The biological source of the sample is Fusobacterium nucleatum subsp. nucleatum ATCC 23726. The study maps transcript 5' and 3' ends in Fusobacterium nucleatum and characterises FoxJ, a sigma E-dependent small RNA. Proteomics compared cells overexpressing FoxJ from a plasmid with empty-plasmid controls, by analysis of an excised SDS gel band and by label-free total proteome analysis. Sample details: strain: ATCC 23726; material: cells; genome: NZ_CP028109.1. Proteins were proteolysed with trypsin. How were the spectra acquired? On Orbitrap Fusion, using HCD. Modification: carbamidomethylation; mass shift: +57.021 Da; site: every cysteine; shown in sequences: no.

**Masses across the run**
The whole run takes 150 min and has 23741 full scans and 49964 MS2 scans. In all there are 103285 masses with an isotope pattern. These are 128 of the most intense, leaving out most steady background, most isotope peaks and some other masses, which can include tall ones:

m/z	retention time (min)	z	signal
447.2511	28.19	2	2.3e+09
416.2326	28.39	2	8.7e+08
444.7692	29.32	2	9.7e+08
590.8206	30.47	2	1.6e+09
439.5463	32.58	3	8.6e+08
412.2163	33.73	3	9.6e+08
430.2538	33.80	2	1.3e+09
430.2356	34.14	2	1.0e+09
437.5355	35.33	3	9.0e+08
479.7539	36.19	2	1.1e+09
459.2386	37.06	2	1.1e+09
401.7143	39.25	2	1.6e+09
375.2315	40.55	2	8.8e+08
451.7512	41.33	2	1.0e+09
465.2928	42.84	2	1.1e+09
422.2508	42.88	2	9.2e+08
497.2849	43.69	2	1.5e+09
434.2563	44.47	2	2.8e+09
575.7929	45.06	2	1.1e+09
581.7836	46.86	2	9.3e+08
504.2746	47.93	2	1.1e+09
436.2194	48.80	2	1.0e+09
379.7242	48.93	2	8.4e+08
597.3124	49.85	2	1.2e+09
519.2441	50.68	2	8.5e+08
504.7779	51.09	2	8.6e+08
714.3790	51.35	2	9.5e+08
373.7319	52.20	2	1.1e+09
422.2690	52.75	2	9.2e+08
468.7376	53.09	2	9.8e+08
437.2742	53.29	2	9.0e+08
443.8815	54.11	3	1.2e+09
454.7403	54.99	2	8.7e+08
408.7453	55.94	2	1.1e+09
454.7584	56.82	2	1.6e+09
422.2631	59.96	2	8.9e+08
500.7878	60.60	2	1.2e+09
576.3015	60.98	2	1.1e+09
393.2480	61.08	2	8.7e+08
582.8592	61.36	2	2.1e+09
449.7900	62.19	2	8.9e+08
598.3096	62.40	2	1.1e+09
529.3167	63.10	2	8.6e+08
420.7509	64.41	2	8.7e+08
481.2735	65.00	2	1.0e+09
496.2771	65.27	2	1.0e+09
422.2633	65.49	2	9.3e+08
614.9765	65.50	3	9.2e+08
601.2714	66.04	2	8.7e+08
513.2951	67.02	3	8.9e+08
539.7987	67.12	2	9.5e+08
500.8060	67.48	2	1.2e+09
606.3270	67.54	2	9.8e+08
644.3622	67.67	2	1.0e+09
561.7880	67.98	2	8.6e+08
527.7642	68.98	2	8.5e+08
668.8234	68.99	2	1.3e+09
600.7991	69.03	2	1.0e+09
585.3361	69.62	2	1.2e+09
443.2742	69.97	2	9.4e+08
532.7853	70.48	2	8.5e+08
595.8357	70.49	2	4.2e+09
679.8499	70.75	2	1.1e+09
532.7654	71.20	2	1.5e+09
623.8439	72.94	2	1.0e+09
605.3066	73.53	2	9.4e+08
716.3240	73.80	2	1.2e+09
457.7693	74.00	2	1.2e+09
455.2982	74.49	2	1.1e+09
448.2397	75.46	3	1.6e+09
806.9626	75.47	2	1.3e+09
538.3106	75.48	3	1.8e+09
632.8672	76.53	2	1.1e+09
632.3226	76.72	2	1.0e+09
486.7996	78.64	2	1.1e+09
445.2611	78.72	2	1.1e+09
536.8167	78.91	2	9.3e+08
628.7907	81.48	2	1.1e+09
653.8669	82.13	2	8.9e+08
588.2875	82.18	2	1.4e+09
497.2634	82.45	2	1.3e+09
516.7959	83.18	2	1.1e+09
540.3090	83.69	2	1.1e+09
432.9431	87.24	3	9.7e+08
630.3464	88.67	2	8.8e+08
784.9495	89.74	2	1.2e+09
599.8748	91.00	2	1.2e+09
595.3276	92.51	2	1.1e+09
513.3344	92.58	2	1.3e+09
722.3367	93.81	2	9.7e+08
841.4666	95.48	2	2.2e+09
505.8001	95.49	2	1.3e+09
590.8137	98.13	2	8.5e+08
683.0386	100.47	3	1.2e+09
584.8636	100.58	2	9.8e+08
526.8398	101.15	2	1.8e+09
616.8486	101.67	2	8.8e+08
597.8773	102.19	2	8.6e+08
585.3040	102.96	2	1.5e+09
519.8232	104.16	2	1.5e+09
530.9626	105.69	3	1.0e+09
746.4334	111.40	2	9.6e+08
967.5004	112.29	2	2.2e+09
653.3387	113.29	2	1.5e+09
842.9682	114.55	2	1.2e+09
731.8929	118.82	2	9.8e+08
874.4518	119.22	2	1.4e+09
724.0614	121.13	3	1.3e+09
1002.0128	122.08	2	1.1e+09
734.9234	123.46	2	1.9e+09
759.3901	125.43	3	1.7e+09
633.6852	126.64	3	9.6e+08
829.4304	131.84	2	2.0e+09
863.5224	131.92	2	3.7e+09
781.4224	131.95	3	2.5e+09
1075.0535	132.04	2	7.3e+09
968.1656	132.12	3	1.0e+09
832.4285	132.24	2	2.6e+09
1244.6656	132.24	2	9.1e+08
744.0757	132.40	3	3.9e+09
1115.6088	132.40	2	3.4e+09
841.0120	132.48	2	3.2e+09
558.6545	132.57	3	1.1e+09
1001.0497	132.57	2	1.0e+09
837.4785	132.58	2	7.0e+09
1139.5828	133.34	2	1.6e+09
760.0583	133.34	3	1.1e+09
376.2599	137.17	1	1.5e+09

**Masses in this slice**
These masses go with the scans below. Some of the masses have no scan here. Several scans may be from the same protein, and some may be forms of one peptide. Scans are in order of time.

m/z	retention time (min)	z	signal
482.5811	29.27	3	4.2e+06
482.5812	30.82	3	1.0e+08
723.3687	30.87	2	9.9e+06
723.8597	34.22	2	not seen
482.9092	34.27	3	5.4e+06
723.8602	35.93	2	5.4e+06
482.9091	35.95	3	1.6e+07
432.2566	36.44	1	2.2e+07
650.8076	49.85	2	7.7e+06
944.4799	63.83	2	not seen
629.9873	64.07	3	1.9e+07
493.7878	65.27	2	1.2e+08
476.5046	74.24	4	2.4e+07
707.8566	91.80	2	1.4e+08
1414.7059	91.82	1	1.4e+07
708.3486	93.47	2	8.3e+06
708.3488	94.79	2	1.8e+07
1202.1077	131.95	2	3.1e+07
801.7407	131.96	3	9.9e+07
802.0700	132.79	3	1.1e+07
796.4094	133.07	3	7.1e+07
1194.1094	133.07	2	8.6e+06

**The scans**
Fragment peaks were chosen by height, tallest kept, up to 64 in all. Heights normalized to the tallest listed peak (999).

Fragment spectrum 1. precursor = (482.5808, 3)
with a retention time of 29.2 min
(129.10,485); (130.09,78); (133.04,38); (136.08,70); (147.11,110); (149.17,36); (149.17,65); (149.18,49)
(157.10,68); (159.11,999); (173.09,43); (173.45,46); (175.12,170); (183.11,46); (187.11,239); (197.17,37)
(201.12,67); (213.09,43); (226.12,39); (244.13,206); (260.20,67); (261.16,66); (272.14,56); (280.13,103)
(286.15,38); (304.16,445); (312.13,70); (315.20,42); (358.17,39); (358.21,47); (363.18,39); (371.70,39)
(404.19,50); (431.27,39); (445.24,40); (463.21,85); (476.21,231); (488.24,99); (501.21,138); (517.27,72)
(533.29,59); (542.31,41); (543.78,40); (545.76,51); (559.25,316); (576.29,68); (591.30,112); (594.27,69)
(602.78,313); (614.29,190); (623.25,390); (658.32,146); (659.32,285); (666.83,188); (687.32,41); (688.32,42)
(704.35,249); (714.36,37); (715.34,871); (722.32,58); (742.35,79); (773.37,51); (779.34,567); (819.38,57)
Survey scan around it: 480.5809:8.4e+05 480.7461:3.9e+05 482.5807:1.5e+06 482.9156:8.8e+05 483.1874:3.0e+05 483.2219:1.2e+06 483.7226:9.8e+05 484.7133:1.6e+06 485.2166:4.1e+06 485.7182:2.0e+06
Rank 1: KLNDRDQLCQR
Conf.: very strong
Other contenders: none close
From: Phosphoribosylaminoimidazole-succinocarboxamide synthase (purC, Q8REV1)
Fragment ions:
133.04: imm C(cam)
175.12: y1
286.15: y2-NH3
363.18: b6-NH3++
371.70: b6++
463.21: y3
488.24: y7++
545.76: y8++
576.29: y4
594.27: y9-NH3++
602.78: y9++
659.32: y10++
687.32: y5-NH3
704.35: y5
819.38: y6

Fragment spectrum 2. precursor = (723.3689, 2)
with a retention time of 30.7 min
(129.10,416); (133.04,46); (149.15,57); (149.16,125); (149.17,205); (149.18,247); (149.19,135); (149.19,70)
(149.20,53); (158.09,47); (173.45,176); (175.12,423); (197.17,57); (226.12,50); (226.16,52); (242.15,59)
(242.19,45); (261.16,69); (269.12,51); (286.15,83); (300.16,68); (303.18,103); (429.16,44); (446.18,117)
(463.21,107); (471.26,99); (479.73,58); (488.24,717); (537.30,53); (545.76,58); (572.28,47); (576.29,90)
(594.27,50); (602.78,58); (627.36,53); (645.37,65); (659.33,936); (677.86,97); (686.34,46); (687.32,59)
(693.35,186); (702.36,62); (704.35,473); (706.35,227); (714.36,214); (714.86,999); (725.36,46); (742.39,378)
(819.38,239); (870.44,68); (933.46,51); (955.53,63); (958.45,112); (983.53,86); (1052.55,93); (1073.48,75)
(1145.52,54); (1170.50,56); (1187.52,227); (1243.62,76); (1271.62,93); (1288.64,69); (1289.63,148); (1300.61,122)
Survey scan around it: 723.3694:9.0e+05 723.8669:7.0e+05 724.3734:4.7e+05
Same neutral mass as scan 1, in a different charge state. Recurring here: scan 1's y1, y3, y4, y5, y6, y7++, y8++ and y9++.
Rank 1: KLNDRDQLCQR
Conf.: very strong
Other contenders: none close
From: Phosphoribosylaminoimidazole-succinocarboxamide synthase (purC, Q8REV1)
Fragment ions:
133.04: imm C(cam)
158.09: y1-NH3
175.12: y1
242.15: int. QL
242.19: b2
286.15: y2-NH3
303.18: y2
446.18: y3-NH3
463.21: y3
471.26: b4
479.73: y7-NH3++
488.24: y7++
545.76: y8++
572.28: b9++
576.29: y4
594.27: y9-NH3++
602.78: y9++
627.36: b5
687.32: y5-NH3
704.35: y5
714.36: parent-H2O++
714.86: parent-NH3++
725.36: b6-NH3
742.39: b6
819.38: y6
870.44: b7
955.53: a8
958.45: y7-NH3
983.53: b8
1073.48: y8-NH3
1187.52: y9-NH3
1243.62: a10
1271.62: b10
1300.61: y10-NH3

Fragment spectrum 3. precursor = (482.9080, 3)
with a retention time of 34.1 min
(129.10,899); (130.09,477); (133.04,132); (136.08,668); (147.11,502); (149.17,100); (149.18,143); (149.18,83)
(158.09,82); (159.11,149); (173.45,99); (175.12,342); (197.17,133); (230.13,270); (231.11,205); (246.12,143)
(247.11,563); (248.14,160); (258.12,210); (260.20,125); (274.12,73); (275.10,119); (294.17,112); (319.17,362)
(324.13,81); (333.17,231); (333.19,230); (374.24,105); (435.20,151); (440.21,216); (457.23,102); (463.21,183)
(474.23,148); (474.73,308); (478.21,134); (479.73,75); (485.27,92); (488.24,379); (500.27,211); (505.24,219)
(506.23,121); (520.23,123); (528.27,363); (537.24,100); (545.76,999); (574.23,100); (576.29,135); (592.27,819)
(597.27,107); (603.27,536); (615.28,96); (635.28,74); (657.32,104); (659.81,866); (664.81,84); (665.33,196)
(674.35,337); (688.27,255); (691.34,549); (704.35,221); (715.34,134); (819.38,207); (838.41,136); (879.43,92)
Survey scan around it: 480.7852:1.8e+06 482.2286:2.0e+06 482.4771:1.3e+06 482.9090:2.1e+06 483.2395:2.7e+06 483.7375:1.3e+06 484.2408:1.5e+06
Against scan 2, this peptide measures about 0.98 Da heavier. The peaks in common include scan 2's y1, y3, y4, y5, y6, y7++ and y8++. Shifted by that mass, divided by the ion's charge: scan 2's y9++ to 603.27.
Rank 1: KLN[Deamidated]DRDQLCQR
Conf.: very strong
Other contenders: none close
From: Phosphoribosylaminoimidazole-succinocarboxamide synthase (purC, Q8REV1)
Fragment ions:
133.04: imm C(cam)
158.09: y1-NH3
175.12: y1
463.21: y3
479.73: y7-NH3++
488.24: y7++
537.24: y8-NH3++
545.76: y8++
576.29: y4
603.27: y9++
659.81: y10++
704.35: y5
819.38: y6

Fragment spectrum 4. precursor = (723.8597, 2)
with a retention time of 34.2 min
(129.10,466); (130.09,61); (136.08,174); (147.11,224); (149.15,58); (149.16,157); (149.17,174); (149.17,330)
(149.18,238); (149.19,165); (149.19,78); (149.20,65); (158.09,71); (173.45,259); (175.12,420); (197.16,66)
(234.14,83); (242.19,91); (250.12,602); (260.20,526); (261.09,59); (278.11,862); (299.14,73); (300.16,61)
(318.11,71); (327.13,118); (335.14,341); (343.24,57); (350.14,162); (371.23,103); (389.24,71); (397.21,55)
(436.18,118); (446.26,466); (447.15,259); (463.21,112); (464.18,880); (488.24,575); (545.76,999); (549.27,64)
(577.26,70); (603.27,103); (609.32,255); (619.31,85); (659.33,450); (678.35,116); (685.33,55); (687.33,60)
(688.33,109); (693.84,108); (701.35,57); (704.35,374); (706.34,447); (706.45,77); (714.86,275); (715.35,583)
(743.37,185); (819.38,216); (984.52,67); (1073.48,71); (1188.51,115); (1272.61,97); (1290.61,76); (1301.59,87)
Same neutral mass as scan 3, at another charge and at about the same time. Recurring here: that scan's y1, y3, y5, y6, y7++, y8++ and y9++.
Rank 1: KLN[Deamidated]DRDQLCQR
Conf.: very strong
Other contenders: none close
From: Phosphoribosylaminoimidazole-succinocarboxamide synthase (purC, Q8REV1)
Fragment ions:
158.09: y1-NH3
175.12: y1
242.19: b2
463.21: y3
488.24: y7++
545.76: y8++
603.27: y9++
687.33: y5-NH3
704.35: y5
714.86: parent-H2O++
715.35: parent-NH3++
743.37: b6
819.38: y6
984.52: b8
1073.48: y8-NH3
1188.51: y9-NH3
1272.61: b10
1301.59: y10-NH3

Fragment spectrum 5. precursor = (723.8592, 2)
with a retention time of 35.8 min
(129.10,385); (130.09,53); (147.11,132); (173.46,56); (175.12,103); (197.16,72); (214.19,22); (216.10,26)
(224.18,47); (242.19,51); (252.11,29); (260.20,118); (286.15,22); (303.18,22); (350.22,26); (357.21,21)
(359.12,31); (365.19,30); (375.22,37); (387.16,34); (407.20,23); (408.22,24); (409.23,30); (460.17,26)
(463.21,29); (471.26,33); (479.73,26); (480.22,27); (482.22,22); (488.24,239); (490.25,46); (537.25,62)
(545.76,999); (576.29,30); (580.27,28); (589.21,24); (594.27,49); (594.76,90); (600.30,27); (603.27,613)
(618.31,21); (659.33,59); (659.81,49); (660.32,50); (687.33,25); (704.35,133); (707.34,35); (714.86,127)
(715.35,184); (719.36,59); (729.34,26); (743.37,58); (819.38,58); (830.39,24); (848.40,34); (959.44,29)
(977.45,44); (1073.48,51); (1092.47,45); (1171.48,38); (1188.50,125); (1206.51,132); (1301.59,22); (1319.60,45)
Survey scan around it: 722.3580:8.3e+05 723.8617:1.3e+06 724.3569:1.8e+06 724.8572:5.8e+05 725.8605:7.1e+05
The same precursor as scan 4, but 2 min later. Shared peaks include that scan's b6, y1, y3, y5, y6, y7++, y8++ and y9++.
Rank 1: KLN[Deamidated]DRDQLCQR
Conf.: strong
Other contenders: none close
From: Phosphoribosylaminoimidazole-succinocarboxamide synthase (purC, Q8REV1)
Fragment ions:
175.12: y1
214.19: a2
224.18: b2-H2O
242.19: b2
286.15: y2-NH3
303.18: y2
357.21: b3
387.16: int. N[Deamidated]DR
463.21: y3
479.73: y7-NH3++
488.24: y7++
537.25: y8-NH3++
545.76: y8++
576.29: y4
594.27: y9-H2O++
594.76: y9-NH3++
603.27: y9++
659.81: y10++
687.33: y5-NH3
704.35: y5
714.86: parent-H2O++
715.35: parent-NH3++
743.37: b6
819.38: y6
1073.48: y8-NH3
1188.50: y9-NH3
1301.59: y10-NH3

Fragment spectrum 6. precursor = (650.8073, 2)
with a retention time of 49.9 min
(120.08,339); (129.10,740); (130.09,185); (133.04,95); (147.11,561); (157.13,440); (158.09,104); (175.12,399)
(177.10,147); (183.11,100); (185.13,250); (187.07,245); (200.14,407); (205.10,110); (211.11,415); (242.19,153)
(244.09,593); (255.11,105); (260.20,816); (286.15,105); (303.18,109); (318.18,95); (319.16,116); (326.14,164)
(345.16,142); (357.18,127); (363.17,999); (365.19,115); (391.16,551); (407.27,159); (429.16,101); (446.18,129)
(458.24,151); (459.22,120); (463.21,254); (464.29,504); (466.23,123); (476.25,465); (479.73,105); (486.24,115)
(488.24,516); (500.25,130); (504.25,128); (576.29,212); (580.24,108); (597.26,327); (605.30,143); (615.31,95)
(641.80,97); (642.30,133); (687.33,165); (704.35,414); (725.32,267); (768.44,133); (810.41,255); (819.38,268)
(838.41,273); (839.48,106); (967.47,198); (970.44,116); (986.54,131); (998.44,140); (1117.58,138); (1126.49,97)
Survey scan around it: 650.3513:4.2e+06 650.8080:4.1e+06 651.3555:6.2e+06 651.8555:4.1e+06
Rank 1: unidentified

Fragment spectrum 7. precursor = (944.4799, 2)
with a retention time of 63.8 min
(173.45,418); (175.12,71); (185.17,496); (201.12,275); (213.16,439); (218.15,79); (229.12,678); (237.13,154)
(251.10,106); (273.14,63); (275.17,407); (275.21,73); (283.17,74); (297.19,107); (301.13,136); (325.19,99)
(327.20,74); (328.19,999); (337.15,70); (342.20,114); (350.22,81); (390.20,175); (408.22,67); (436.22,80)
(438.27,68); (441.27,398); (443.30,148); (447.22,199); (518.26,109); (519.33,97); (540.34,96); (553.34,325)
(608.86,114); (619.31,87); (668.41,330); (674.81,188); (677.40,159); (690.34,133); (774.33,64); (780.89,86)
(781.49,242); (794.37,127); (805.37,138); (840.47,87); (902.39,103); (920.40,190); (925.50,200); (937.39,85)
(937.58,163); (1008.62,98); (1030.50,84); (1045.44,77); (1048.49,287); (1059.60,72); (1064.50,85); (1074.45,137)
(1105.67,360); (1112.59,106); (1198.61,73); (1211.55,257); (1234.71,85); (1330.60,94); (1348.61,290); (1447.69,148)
Rank 1: DLVIVHYKDDATAGN[Deamidated]GAK
Conf.: very strong
Other contenders: none close
From: Phosphoribosylaminoimidazole-succinocarboxamide synthase (purC, Q8REV1)
Fragment ions:
185.17: int. LV-CO
201.12: a2
213.16: int. LV
218.15: y2
229.12: b2
237.13: int. VH
273.14: int. HY-CO
275.17: y3
301.13: int. HY
328.19: b3
350.22: int. IVH
390.20: y4
441.27: b4
447.22: y5
518.26: y6
540.34: b5
619.31: y7
674.81: y13++
677.40: b6
690.34: y8
780.89: y15++
805.37: y9
840.47: b7
902.39: y10-H2O
920.40: y10
1048.49: y11
1198.61: b10
1211.55: y12
1330.60: y13-H2O
1348.61: y13
1447.69: y14

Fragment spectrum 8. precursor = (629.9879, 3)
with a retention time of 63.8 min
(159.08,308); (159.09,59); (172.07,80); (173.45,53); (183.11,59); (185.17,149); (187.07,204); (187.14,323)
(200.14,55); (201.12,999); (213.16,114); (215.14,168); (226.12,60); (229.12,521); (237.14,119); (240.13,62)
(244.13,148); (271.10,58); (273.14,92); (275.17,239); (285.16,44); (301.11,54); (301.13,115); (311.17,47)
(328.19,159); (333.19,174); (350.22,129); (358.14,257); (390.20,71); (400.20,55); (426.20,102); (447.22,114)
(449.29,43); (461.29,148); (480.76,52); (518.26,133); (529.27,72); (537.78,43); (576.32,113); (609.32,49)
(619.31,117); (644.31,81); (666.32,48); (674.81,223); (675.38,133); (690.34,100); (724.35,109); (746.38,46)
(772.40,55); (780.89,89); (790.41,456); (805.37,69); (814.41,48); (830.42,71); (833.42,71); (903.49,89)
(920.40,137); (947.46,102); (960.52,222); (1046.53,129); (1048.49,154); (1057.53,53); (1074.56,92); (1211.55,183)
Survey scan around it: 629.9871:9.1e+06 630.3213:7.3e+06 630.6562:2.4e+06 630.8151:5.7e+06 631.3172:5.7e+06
Same neutral mass as scan 7, at another charge and at about the same time. The peaks in common include that scan's y7, y8, y9, y10, y11, y12, y13++ and y15++.
Rank 1: DLVIVHYKDDATAGN[Deamidated]GAK
Conf.: very strong
Other contenders: none close
From: Phosphoribosylaminoimidazole-succinocarboxamide synthase (purC, Q8REV1)
Fragment ions:
200.14: y2-H2O
201.12: a2
226.12: int. ATA-H2O
229.12: b2
244.13: int. ATA
275.17: y3
301.11: int. AGN[Deamidated]G
328.19: b3
350.22: int. IVH
390.20: y4
400.20: int. VHY
447.22: y5
449.29: int. VIVH
518.26: y6
619.31: y7
674.81: y13++
690.34: y8
724.35: y14++
780.89: y15++
805.37: y9
830.42: y16++
920.40: y10
1048.49: y11
1211.55: y12

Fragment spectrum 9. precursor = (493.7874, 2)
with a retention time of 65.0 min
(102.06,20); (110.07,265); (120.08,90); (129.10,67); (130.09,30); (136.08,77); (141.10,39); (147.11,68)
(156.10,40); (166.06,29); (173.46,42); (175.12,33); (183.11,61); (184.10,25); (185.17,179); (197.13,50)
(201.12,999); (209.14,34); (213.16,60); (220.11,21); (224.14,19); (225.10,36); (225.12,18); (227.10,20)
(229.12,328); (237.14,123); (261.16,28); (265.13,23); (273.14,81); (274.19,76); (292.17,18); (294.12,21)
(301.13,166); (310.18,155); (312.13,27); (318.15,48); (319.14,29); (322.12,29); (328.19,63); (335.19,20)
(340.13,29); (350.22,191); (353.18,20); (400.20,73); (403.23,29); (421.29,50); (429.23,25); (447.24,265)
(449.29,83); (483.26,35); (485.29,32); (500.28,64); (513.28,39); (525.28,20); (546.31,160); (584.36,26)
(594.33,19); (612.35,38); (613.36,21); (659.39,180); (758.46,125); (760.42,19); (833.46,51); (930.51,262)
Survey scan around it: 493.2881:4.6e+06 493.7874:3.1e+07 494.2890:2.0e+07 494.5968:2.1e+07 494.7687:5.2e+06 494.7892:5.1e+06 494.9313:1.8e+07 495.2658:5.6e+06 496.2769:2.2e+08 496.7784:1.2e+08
Compared with scan 8, this peptide measures about 901.38 Da lighter. Shared peaks include that scan's b2 and b3. Shifted by that mass: that scan's y11 to 147.11 (y1 here), y12 to 310.18 (y2 here).
Rank 1: DLVIVHYK
Conf.: very strong
Other contenders: none close
From: Phosphoribosylaminoimidazole-succinocarboxamide synthase (purC, Q8REV1)
Fragment ions:
110.07: imm H
129.10: y1-H2O
130.09: y1-NH3
136.08: imm Y
147.11: y1
185.17: int. LV-CO
201.12: a2
209.14: int. VH-CO
213.16: int. LV
229.12: b2
237.14: int. VH
273.14: int. HY-CO
292.17: y2-H2O
301.13: int. HY
310.18: y2
328.19: b3
350.22: int. IVH
400.20: int. VHY
429.23: y3-H2O
447.24: y3
449.29: int. VIVH
513.28: int. IVHY
546.31: y4
659.39: y5
758.46: y6

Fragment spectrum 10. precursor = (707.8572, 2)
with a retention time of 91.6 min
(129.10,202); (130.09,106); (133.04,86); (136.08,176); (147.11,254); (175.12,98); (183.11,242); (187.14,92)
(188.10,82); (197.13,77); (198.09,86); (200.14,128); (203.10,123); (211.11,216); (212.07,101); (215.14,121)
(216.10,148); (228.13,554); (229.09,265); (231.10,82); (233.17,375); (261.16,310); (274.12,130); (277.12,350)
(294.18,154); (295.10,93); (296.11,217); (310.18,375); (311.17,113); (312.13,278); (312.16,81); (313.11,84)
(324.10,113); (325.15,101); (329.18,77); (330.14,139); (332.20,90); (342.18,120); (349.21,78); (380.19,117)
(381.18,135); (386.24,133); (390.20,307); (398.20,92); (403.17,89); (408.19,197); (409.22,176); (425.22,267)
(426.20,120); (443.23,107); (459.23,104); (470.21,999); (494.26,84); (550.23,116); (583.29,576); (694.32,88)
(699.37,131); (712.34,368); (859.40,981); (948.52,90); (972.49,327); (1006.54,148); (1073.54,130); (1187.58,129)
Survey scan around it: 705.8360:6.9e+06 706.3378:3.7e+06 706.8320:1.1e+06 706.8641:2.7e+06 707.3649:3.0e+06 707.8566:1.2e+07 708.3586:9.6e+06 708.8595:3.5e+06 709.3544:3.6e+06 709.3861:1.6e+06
Rank 1: INNTIFEICYK
Conf.: very strong
Other contenders: none close
From: a variant or close relative of Phosphoribosylaminoimidazole-succinocarboxamide synthase (purC, Q8REV1)
Fragment ions:
129.10: y1-H2O
130.09: y1-NH3
133.04: imm C(cam)
136.08: imm Y
147.11: y1
187.14: int. TI-CO
188.10: int. NT-CO
197.13: int. TI-H2O
198.09: int. NT-H2O
200.14: a2
211.11: b2-NH3
215.14: int. TI
216.10: int. NT
228.13: b2
229.09: int. NN
233.17: int. IF-CO
261.16: int. IF
274.12: int. IC
277.12: int. FE
296.11: int. CY-CO
310.18: y2
311.17: int. NTI-H2O
312.13: int. NNT-H2O
324.10: int. CY
325.15: b3-NH3
329.18: int. NTI
330.14: int. NNT
342.18: b3
390.20: int. IFE
403.17: int. EIC
425.22: b4-H2O
426.20: b4-NH3
443.23: b4
470.21: y3
550.23: int. FEIC
583.29: y4
694.32: y5-H2O
712.34: y5
859.40: y6
972.49: y7
1073.54: y8
1187.58: y9

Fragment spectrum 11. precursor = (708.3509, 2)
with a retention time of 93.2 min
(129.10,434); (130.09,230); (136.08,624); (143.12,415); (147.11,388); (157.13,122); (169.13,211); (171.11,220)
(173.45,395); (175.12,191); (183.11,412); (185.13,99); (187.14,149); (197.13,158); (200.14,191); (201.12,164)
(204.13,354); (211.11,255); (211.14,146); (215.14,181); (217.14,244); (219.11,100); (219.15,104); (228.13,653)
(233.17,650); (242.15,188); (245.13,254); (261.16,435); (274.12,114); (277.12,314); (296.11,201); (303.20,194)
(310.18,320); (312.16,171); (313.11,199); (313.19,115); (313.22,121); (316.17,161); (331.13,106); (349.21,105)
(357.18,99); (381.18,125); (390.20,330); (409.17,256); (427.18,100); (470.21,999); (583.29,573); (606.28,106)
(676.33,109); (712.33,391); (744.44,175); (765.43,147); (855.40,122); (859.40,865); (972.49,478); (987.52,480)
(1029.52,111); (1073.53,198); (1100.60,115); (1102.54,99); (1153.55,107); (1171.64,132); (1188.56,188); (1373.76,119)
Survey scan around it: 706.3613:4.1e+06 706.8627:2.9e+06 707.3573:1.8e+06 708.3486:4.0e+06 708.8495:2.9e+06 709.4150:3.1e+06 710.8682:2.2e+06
Against scan 10, the neutral mass is about 0.99 Da heavier. Shared peaks include that scan's y1, y2, y3, y4, y5, y6, y7 and y8. Moved by the same mass: scan 10's y9 to 1188.56.
Rank 1: INN[Deamidated]TIFEICYK
Conf.: very strong
Other contenders: none close
From: a variant or close relative of Phosphoribosylaminoimidazole-succinocarboxamide synthase (purC, Q8REV1)
Fragment ions:
129.10: y1-H2O
130.09: y1-NH3
136.08: imm Y
147.11: y1
200.14: a2
211.11: b2-NH3
228.13: b2
310.18: y2
313.11: int. NN[Deamidated]T-H2O
331.13: int. NN[Deamidated]T
390.20: int. IFE
427.18: b4-NH3
470.21: y3
583.29: y4
712.33: y5
859.40: y6
972.49: y7
1073.53: y8
1188.56: y9

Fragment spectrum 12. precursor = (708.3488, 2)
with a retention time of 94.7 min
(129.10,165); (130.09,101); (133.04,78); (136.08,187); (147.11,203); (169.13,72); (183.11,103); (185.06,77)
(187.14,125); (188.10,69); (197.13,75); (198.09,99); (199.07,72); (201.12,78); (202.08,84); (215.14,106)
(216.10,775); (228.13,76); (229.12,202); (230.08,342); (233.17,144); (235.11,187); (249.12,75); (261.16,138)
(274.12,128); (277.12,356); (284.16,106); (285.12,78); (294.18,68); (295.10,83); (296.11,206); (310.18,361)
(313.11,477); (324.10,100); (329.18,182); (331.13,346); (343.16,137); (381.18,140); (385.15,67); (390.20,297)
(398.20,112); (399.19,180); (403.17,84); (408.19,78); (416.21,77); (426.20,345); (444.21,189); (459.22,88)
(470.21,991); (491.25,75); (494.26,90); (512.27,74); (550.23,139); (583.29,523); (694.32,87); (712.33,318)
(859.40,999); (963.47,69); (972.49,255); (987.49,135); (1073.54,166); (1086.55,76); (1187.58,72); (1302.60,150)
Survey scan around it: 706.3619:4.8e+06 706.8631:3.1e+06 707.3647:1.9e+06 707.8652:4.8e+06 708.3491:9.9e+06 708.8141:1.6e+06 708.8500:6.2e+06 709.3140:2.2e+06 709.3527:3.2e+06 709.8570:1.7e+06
Same precursor as scan 11, but 2 min later. A modification may sit on another residue here, which would move the fragments between the two sites. The peaks in common include that scan's y1, y2, y3, y4, y5, y6, y7 and y8.
Rank 1: IN[Deamidated]NTIFEICYK
Conf.: very strong
Other contenders: none close
From: a variant or close relative of Phosphoribosylaminoimidazole-succinocarboxamide synthase (purC, Q8REV1)
Fragment ions:
129.10: y1-H2O
130.09: y1-NH3
133.04: imm C(cam)
136.08: imm Y
147.11: y1
187.14: int. TI-CO
188.10: int. NT-CO
197.13: int. TI-H2O
198.09: int. NT-H2O
201.12: a2
202.08: int. N[Deamidated]N-CO
215.14: int. TI
216.10: int. NT
229.12: b2
230.08: int. N[Deamidated]N
233.17: int. IF-CO
249.12: int. FE-CO
261.16: int. IF
274.12: int. IC
277.12: int. FE
296.11: int. CY-CO
310.18: y2
313.11: int. N[Deamidated]NT-H2O
324.10: int. CY
329.18: int. NTI
331.13: int. N[Deamidated]NT
343.16: b3
385.15: int. EIC-H2O
390.20: int. IFE
403.17: int. EIC
416.21: a4
426.20: b4-H2O
444.21: b4
470.21: y3
491.25: int. TIFE
550.23: int. FEIC
583.29: y4
694.32: y5-H2O
712.33: y5
859.40: y6
972.49: y7
1073.54: y8
1187.58: y9
1302.60: y10

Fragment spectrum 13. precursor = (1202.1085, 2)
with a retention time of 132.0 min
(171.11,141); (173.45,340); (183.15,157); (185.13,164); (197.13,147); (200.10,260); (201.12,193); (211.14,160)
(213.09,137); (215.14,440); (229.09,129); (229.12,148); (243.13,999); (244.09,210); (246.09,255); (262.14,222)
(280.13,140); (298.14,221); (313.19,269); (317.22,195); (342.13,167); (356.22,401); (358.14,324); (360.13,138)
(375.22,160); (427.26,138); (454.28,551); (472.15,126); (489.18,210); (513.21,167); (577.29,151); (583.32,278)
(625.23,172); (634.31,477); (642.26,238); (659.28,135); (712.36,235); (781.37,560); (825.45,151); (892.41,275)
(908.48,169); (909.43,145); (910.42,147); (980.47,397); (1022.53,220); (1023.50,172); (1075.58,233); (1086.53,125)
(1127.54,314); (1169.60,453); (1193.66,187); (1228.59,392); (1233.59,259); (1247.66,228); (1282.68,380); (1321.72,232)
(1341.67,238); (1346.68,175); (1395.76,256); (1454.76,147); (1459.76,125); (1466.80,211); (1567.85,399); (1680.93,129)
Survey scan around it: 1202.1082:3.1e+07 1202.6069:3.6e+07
Rank 1: GIMNNEITALIFNM[Oxidation]LEEHGIK
Conf.: very strong
Other contenders: none close
From: Phosphoribosylaminoimidazole-succinocarboxamide synthase (purC, Q8REV1)
Fragment ions:
171.11: b2
317.22: y3
454.28: y4
513.21: b5-NH3
583.32: y5
642.26: b6-NH3
659.28: b6
712.36: y6
825.45: y7
908.48: y8-CH4SO
1022.53: y9-CH4SO
1086.53: y9
1169.60: y10-CH4SO
1233.59: y10
1282.68: y11-CH4SO
1346.68: y11
1395.76: y12-CH4SO
1459.76: y12
1466.80: y13-CH4SO
1567.85: y14-CH4SO
1680.93: y15-CH4SO
Further peaks fit a co-eluting peptide: LELAQYTELLTFAQFGSDLDK, charge 2, m/z 1201.61; its peaks: b2 243.13, y2 262.14, b3 356.22, y3 375.22, b4 427.26, y5 577.29, y6 634.31, y7 781.37, y8 909.43, y9 980.47, y10 1127.54, y11 1228.59, y12 1341.67, y13 1454.76

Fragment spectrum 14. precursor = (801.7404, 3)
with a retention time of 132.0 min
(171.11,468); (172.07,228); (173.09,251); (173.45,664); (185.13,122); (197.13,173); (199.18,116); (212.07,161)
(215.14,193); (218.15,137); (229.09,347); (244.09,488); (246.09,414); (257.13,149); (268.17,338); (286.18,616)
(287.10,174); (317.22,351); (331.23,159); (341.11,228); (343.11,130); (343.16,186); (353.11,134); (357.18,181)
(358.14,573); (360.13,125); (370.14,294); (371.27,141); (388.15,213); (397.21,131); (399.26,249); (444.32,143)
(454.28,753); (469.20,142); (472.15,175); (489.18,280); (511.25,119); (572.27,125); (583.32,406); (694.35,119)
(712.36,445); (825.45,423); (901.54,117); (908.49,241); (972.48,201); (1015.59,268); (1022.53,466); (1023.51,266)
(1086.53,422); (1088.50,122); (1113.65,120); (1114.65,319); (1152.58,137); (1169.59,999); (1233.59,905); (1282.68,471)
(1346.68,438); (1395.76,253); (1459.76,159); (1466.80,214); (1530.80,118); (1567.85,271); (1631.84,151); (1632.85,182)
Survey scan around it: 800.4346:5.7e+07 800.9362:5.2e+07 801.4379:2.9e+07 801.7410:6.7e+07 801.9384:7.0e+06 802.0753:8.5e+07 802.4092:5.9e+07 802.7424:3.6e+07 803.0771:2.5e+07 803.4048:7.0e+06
Same neutral mass as scan 13, at another charge and at about the same time. Shared peaks include scan 13's y4, y5, y6, y7, y9, y10, y11 and y12.
Rank 1: GIMNNEITALIFNM[Oxidation]LEEHGIK
Conf.: very strong
Other contenders: none close
From: Phosphoribosylaminoimidazole-succinocarboxamide synthase (purC, Q8REV1)
Fragment ions:
171.11: b2
268.17: int. ITA-H2O
286.18: int. ITA
317.22: y3
357.18: int. NEI
358.14: int. NNE
360.13: int. MNN
399.26: int. ITAL
454.28: y4
489.18: int. MNNE
583.32: y5
694.35: y6-H2O
712.36: y6
825.45: y7
908.49: y8-CH4SO
972.48: y8
1022.53: y9-CH4SO
1086.53: y9
1169.59: y10-CH4SO
1233.59: y10
1282.68: y11-CH4SO
1346.68: y11
1395.76: y12-CH4SO
1459.76: y12
1466.80: y13-CH4SO
1530.80: y13
1567.85: y14-CH4SO
1631.84: y14
1632.85: y14 13C

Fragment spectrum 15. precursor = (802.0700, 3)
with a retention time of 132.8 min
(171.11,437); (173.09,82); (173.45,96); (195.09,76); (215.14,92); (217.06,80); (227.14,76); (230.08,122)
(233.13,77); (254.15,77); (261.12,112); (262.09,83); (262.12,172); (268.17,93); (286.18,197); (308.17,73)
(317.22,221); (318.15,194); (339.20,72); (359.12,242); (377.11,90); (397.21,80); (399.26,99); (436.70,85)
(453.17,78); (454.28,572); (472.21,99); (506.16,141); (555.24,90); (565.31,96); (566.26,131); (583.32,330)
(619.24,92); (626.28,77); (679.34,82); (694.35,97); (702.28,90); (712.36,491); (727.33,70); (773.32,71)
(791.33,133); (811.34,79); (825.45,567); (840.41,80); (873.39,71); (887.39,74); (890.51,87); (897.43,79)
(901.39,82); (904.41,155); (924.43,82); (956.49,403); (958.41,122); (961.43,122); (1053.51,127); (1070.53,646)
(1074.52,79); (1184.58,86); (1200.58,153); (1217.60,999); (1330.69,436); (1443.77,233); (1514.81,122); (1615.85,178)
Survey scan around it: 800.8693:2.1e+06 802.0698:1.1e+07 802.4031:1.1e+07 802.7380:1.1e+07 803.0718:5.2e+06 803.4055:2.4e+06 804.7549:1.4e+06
Compared with scan 13, this peptide measures about 0.99 Da heavier. Shared peaks include that scan's b2, y3, y4, y5, y6 and y7.
Rank 1: GIM[Oxidation]N[Deamidated]NEITALIFNMLEEHGIK
Conf.: weak
Other contenders: GIM[Oxidation]NN[Deamidated]EITALIFNMLEEHGIK [weak]
Localization is not certain.
From: Phosphoribosylaminoimidazole-succinocarboxamide synthase (purC, Q8REV1)
Fragment ions (first sequence):
171.11: b2
173.09: int. TA
195.09: int. HG
215.14: int. IT
230.08: int. N[Deamidated]N
254.15: b3-CH4SO
262.12: int. FN
268.17: int. ITA-H2O
286.18: int. ITA
308.17: int. HGI
317.22: y3
318.15: b3
359.12: int. N[Deamidated]NE
377.11: int. M[Oxidation]N[Deamidated]N
399.26: int. ITAL
453.17: int. EEHG
454.28: y4
506.16: int. M[Oxidation]N[Deamidated]NE
565.31: y5-H2O
583.32: y5
694.35: y6-H2O
712.36: y6
825.45: y7
897.43: b9-CH4SO
956.49: y8
961.43: b9
1053.51: y9-NH3
1070.53: y9
1074.52: b10
1200.58: y10-NH3
1217.60: y10
1330.69: y11
1443.77: y12
1514.81: y13
1615.85: y14

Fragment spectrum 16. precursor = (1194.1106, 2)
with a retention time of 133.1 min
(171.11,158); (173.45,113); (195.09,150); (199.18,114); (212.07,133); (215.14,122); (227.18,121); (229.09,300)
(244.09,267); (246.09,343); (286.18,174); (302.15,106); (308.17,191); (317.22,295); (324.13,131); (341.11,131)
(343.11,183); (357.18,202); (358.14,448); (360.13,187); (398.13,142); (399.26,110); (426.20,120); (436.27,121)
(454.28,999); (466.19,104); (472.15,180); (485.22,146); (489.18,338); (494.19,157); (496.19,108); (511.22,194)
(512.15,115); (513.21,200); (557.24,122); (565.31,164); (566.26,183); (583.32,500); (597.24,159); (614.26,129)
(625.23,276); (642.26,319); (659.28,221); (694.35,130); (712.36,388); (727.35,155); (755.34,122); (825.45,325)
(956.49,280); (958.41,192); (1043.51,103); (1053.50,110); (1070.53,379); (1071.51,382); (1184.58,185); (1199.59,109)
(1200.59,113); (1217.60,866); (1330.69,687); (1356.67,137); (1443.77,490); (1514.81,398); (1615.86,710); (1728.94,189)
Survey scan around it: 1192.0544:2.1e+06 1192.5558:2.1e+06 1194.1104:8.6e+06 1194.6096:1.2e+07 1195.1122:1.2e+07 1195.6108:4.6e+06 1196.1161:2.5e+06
Relative to scan 14, the neutral mass is about 15.99 Da lighter. The peaks in common include that scan's b2, y3, y4, y5, y6 and y7. Shifted by that mass: scan 14's y8 to 956.49, y9 to 1070.53, y10 to 1217.60, y11 to 1330.69, y12 to 1443.77.
Rank 1: GIMNNEITALIFNMLEEHGIK
Conf.: very strong
Other contenders: none close
From: Phosphoribosylaminoimidazole-succinocarboxamide synthase (purC, Q8REV1)
Fragment ions:
171.11: b2
195.09: int. HG
199.18: int. LI-CO
215.14: int. IT
227.18: int. LI
229.09: int. NN
244.09: int. NE
246.09: int. MN
286.18: int. ITA
302.15: b3
308.17: int. HGI
317.22: y3
324.13: int. EHG
357.18: int. NEI
358.14: int. NNE
360.13: int. MNN
399.26: int. ITAL
436.27: y4-H2O
454.28: y4
489.18: int. MNNE
513.21: b5-NH3
565.31: y5-H2O
583.32: y5
642.26: b6-NH3
659.28: b6
694.35: y6-H2O
712.36: y6
755.34: b7-NH3
825.45: y7
956.49: y8
1053.50: y9-NH3
1070.53: y9
1199.59: y10-H2O
1200.59: y10-H2O 13C
1217.60: y10
1330.69: y11
1443.77: y12
1514.81: y13
1615.86: y14
1728.94: y15

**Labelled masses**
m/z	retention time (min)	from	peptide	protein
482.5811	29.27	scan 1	KLNDRDQLCQR	purC
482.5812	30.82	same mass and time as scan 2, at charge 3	KLNDRDQLCQR	purC
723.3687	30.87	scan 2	KLNDRDQLCQR	purC
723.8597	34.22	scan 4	KLN[Deamidated]DRDQLCQR	purC
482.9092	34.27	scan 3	KLN[Deamidated]DRDQLCQR	purC
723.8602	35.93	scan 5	KLN[Deamidated]DRDQLCQR	purC
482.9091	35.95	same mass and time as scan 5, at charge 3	KLN[Deamidated]DRDQLCQR	purC
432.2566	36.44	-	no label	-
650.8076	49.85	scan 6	no label	-
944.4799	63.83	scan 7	DLVIVHYKDDATAGN[Deamidated]GAK	purC
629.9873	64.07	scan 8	DLVIVHYKDDATAGN[Deamidated]GAK	purC
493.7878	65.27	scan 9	DLVIVHYK	purC
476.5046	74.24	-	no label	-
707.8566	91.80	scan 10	INNTIFEICYK	a variant or close relative of purC
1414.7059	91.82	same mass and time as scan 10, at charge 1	INNTIFEICYK	a variant or close relative of purC
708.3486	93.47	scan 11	INN[Deamidated]TIFEICYK	a variant or close relative of purC
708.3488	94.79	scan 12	IN[Deamidated]NTIFEICYK	a variant or close relative of purC
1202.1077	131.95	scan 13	GIMNNEITALIFNM[Oxidation]LEEHGIK	purC
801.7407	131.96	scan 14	GIMNNEITALIFNM[Oxidation]LEEHGIK	purC
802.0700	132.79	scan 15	GIM[Oxidation]N[Deamidated]NEITALIFNMLEEHGIK (site uncertain)	purC
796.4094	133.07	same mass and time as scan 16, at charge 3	GIMNNEITALIFNMLEEHGIK	purC
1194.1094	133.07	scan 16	GIMNNEITALIFNMLEEHGIK	purC

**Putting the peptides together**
- Scans 1, 2, 3, 4, 5, 7, 8, 9, 10, 11, 12, 13, 14, 15 and 16: 5 peptides of Phosphoribosylaminoimidazole-succinocarboxamide synthase (purC, Q8REV1) or of its close relatives.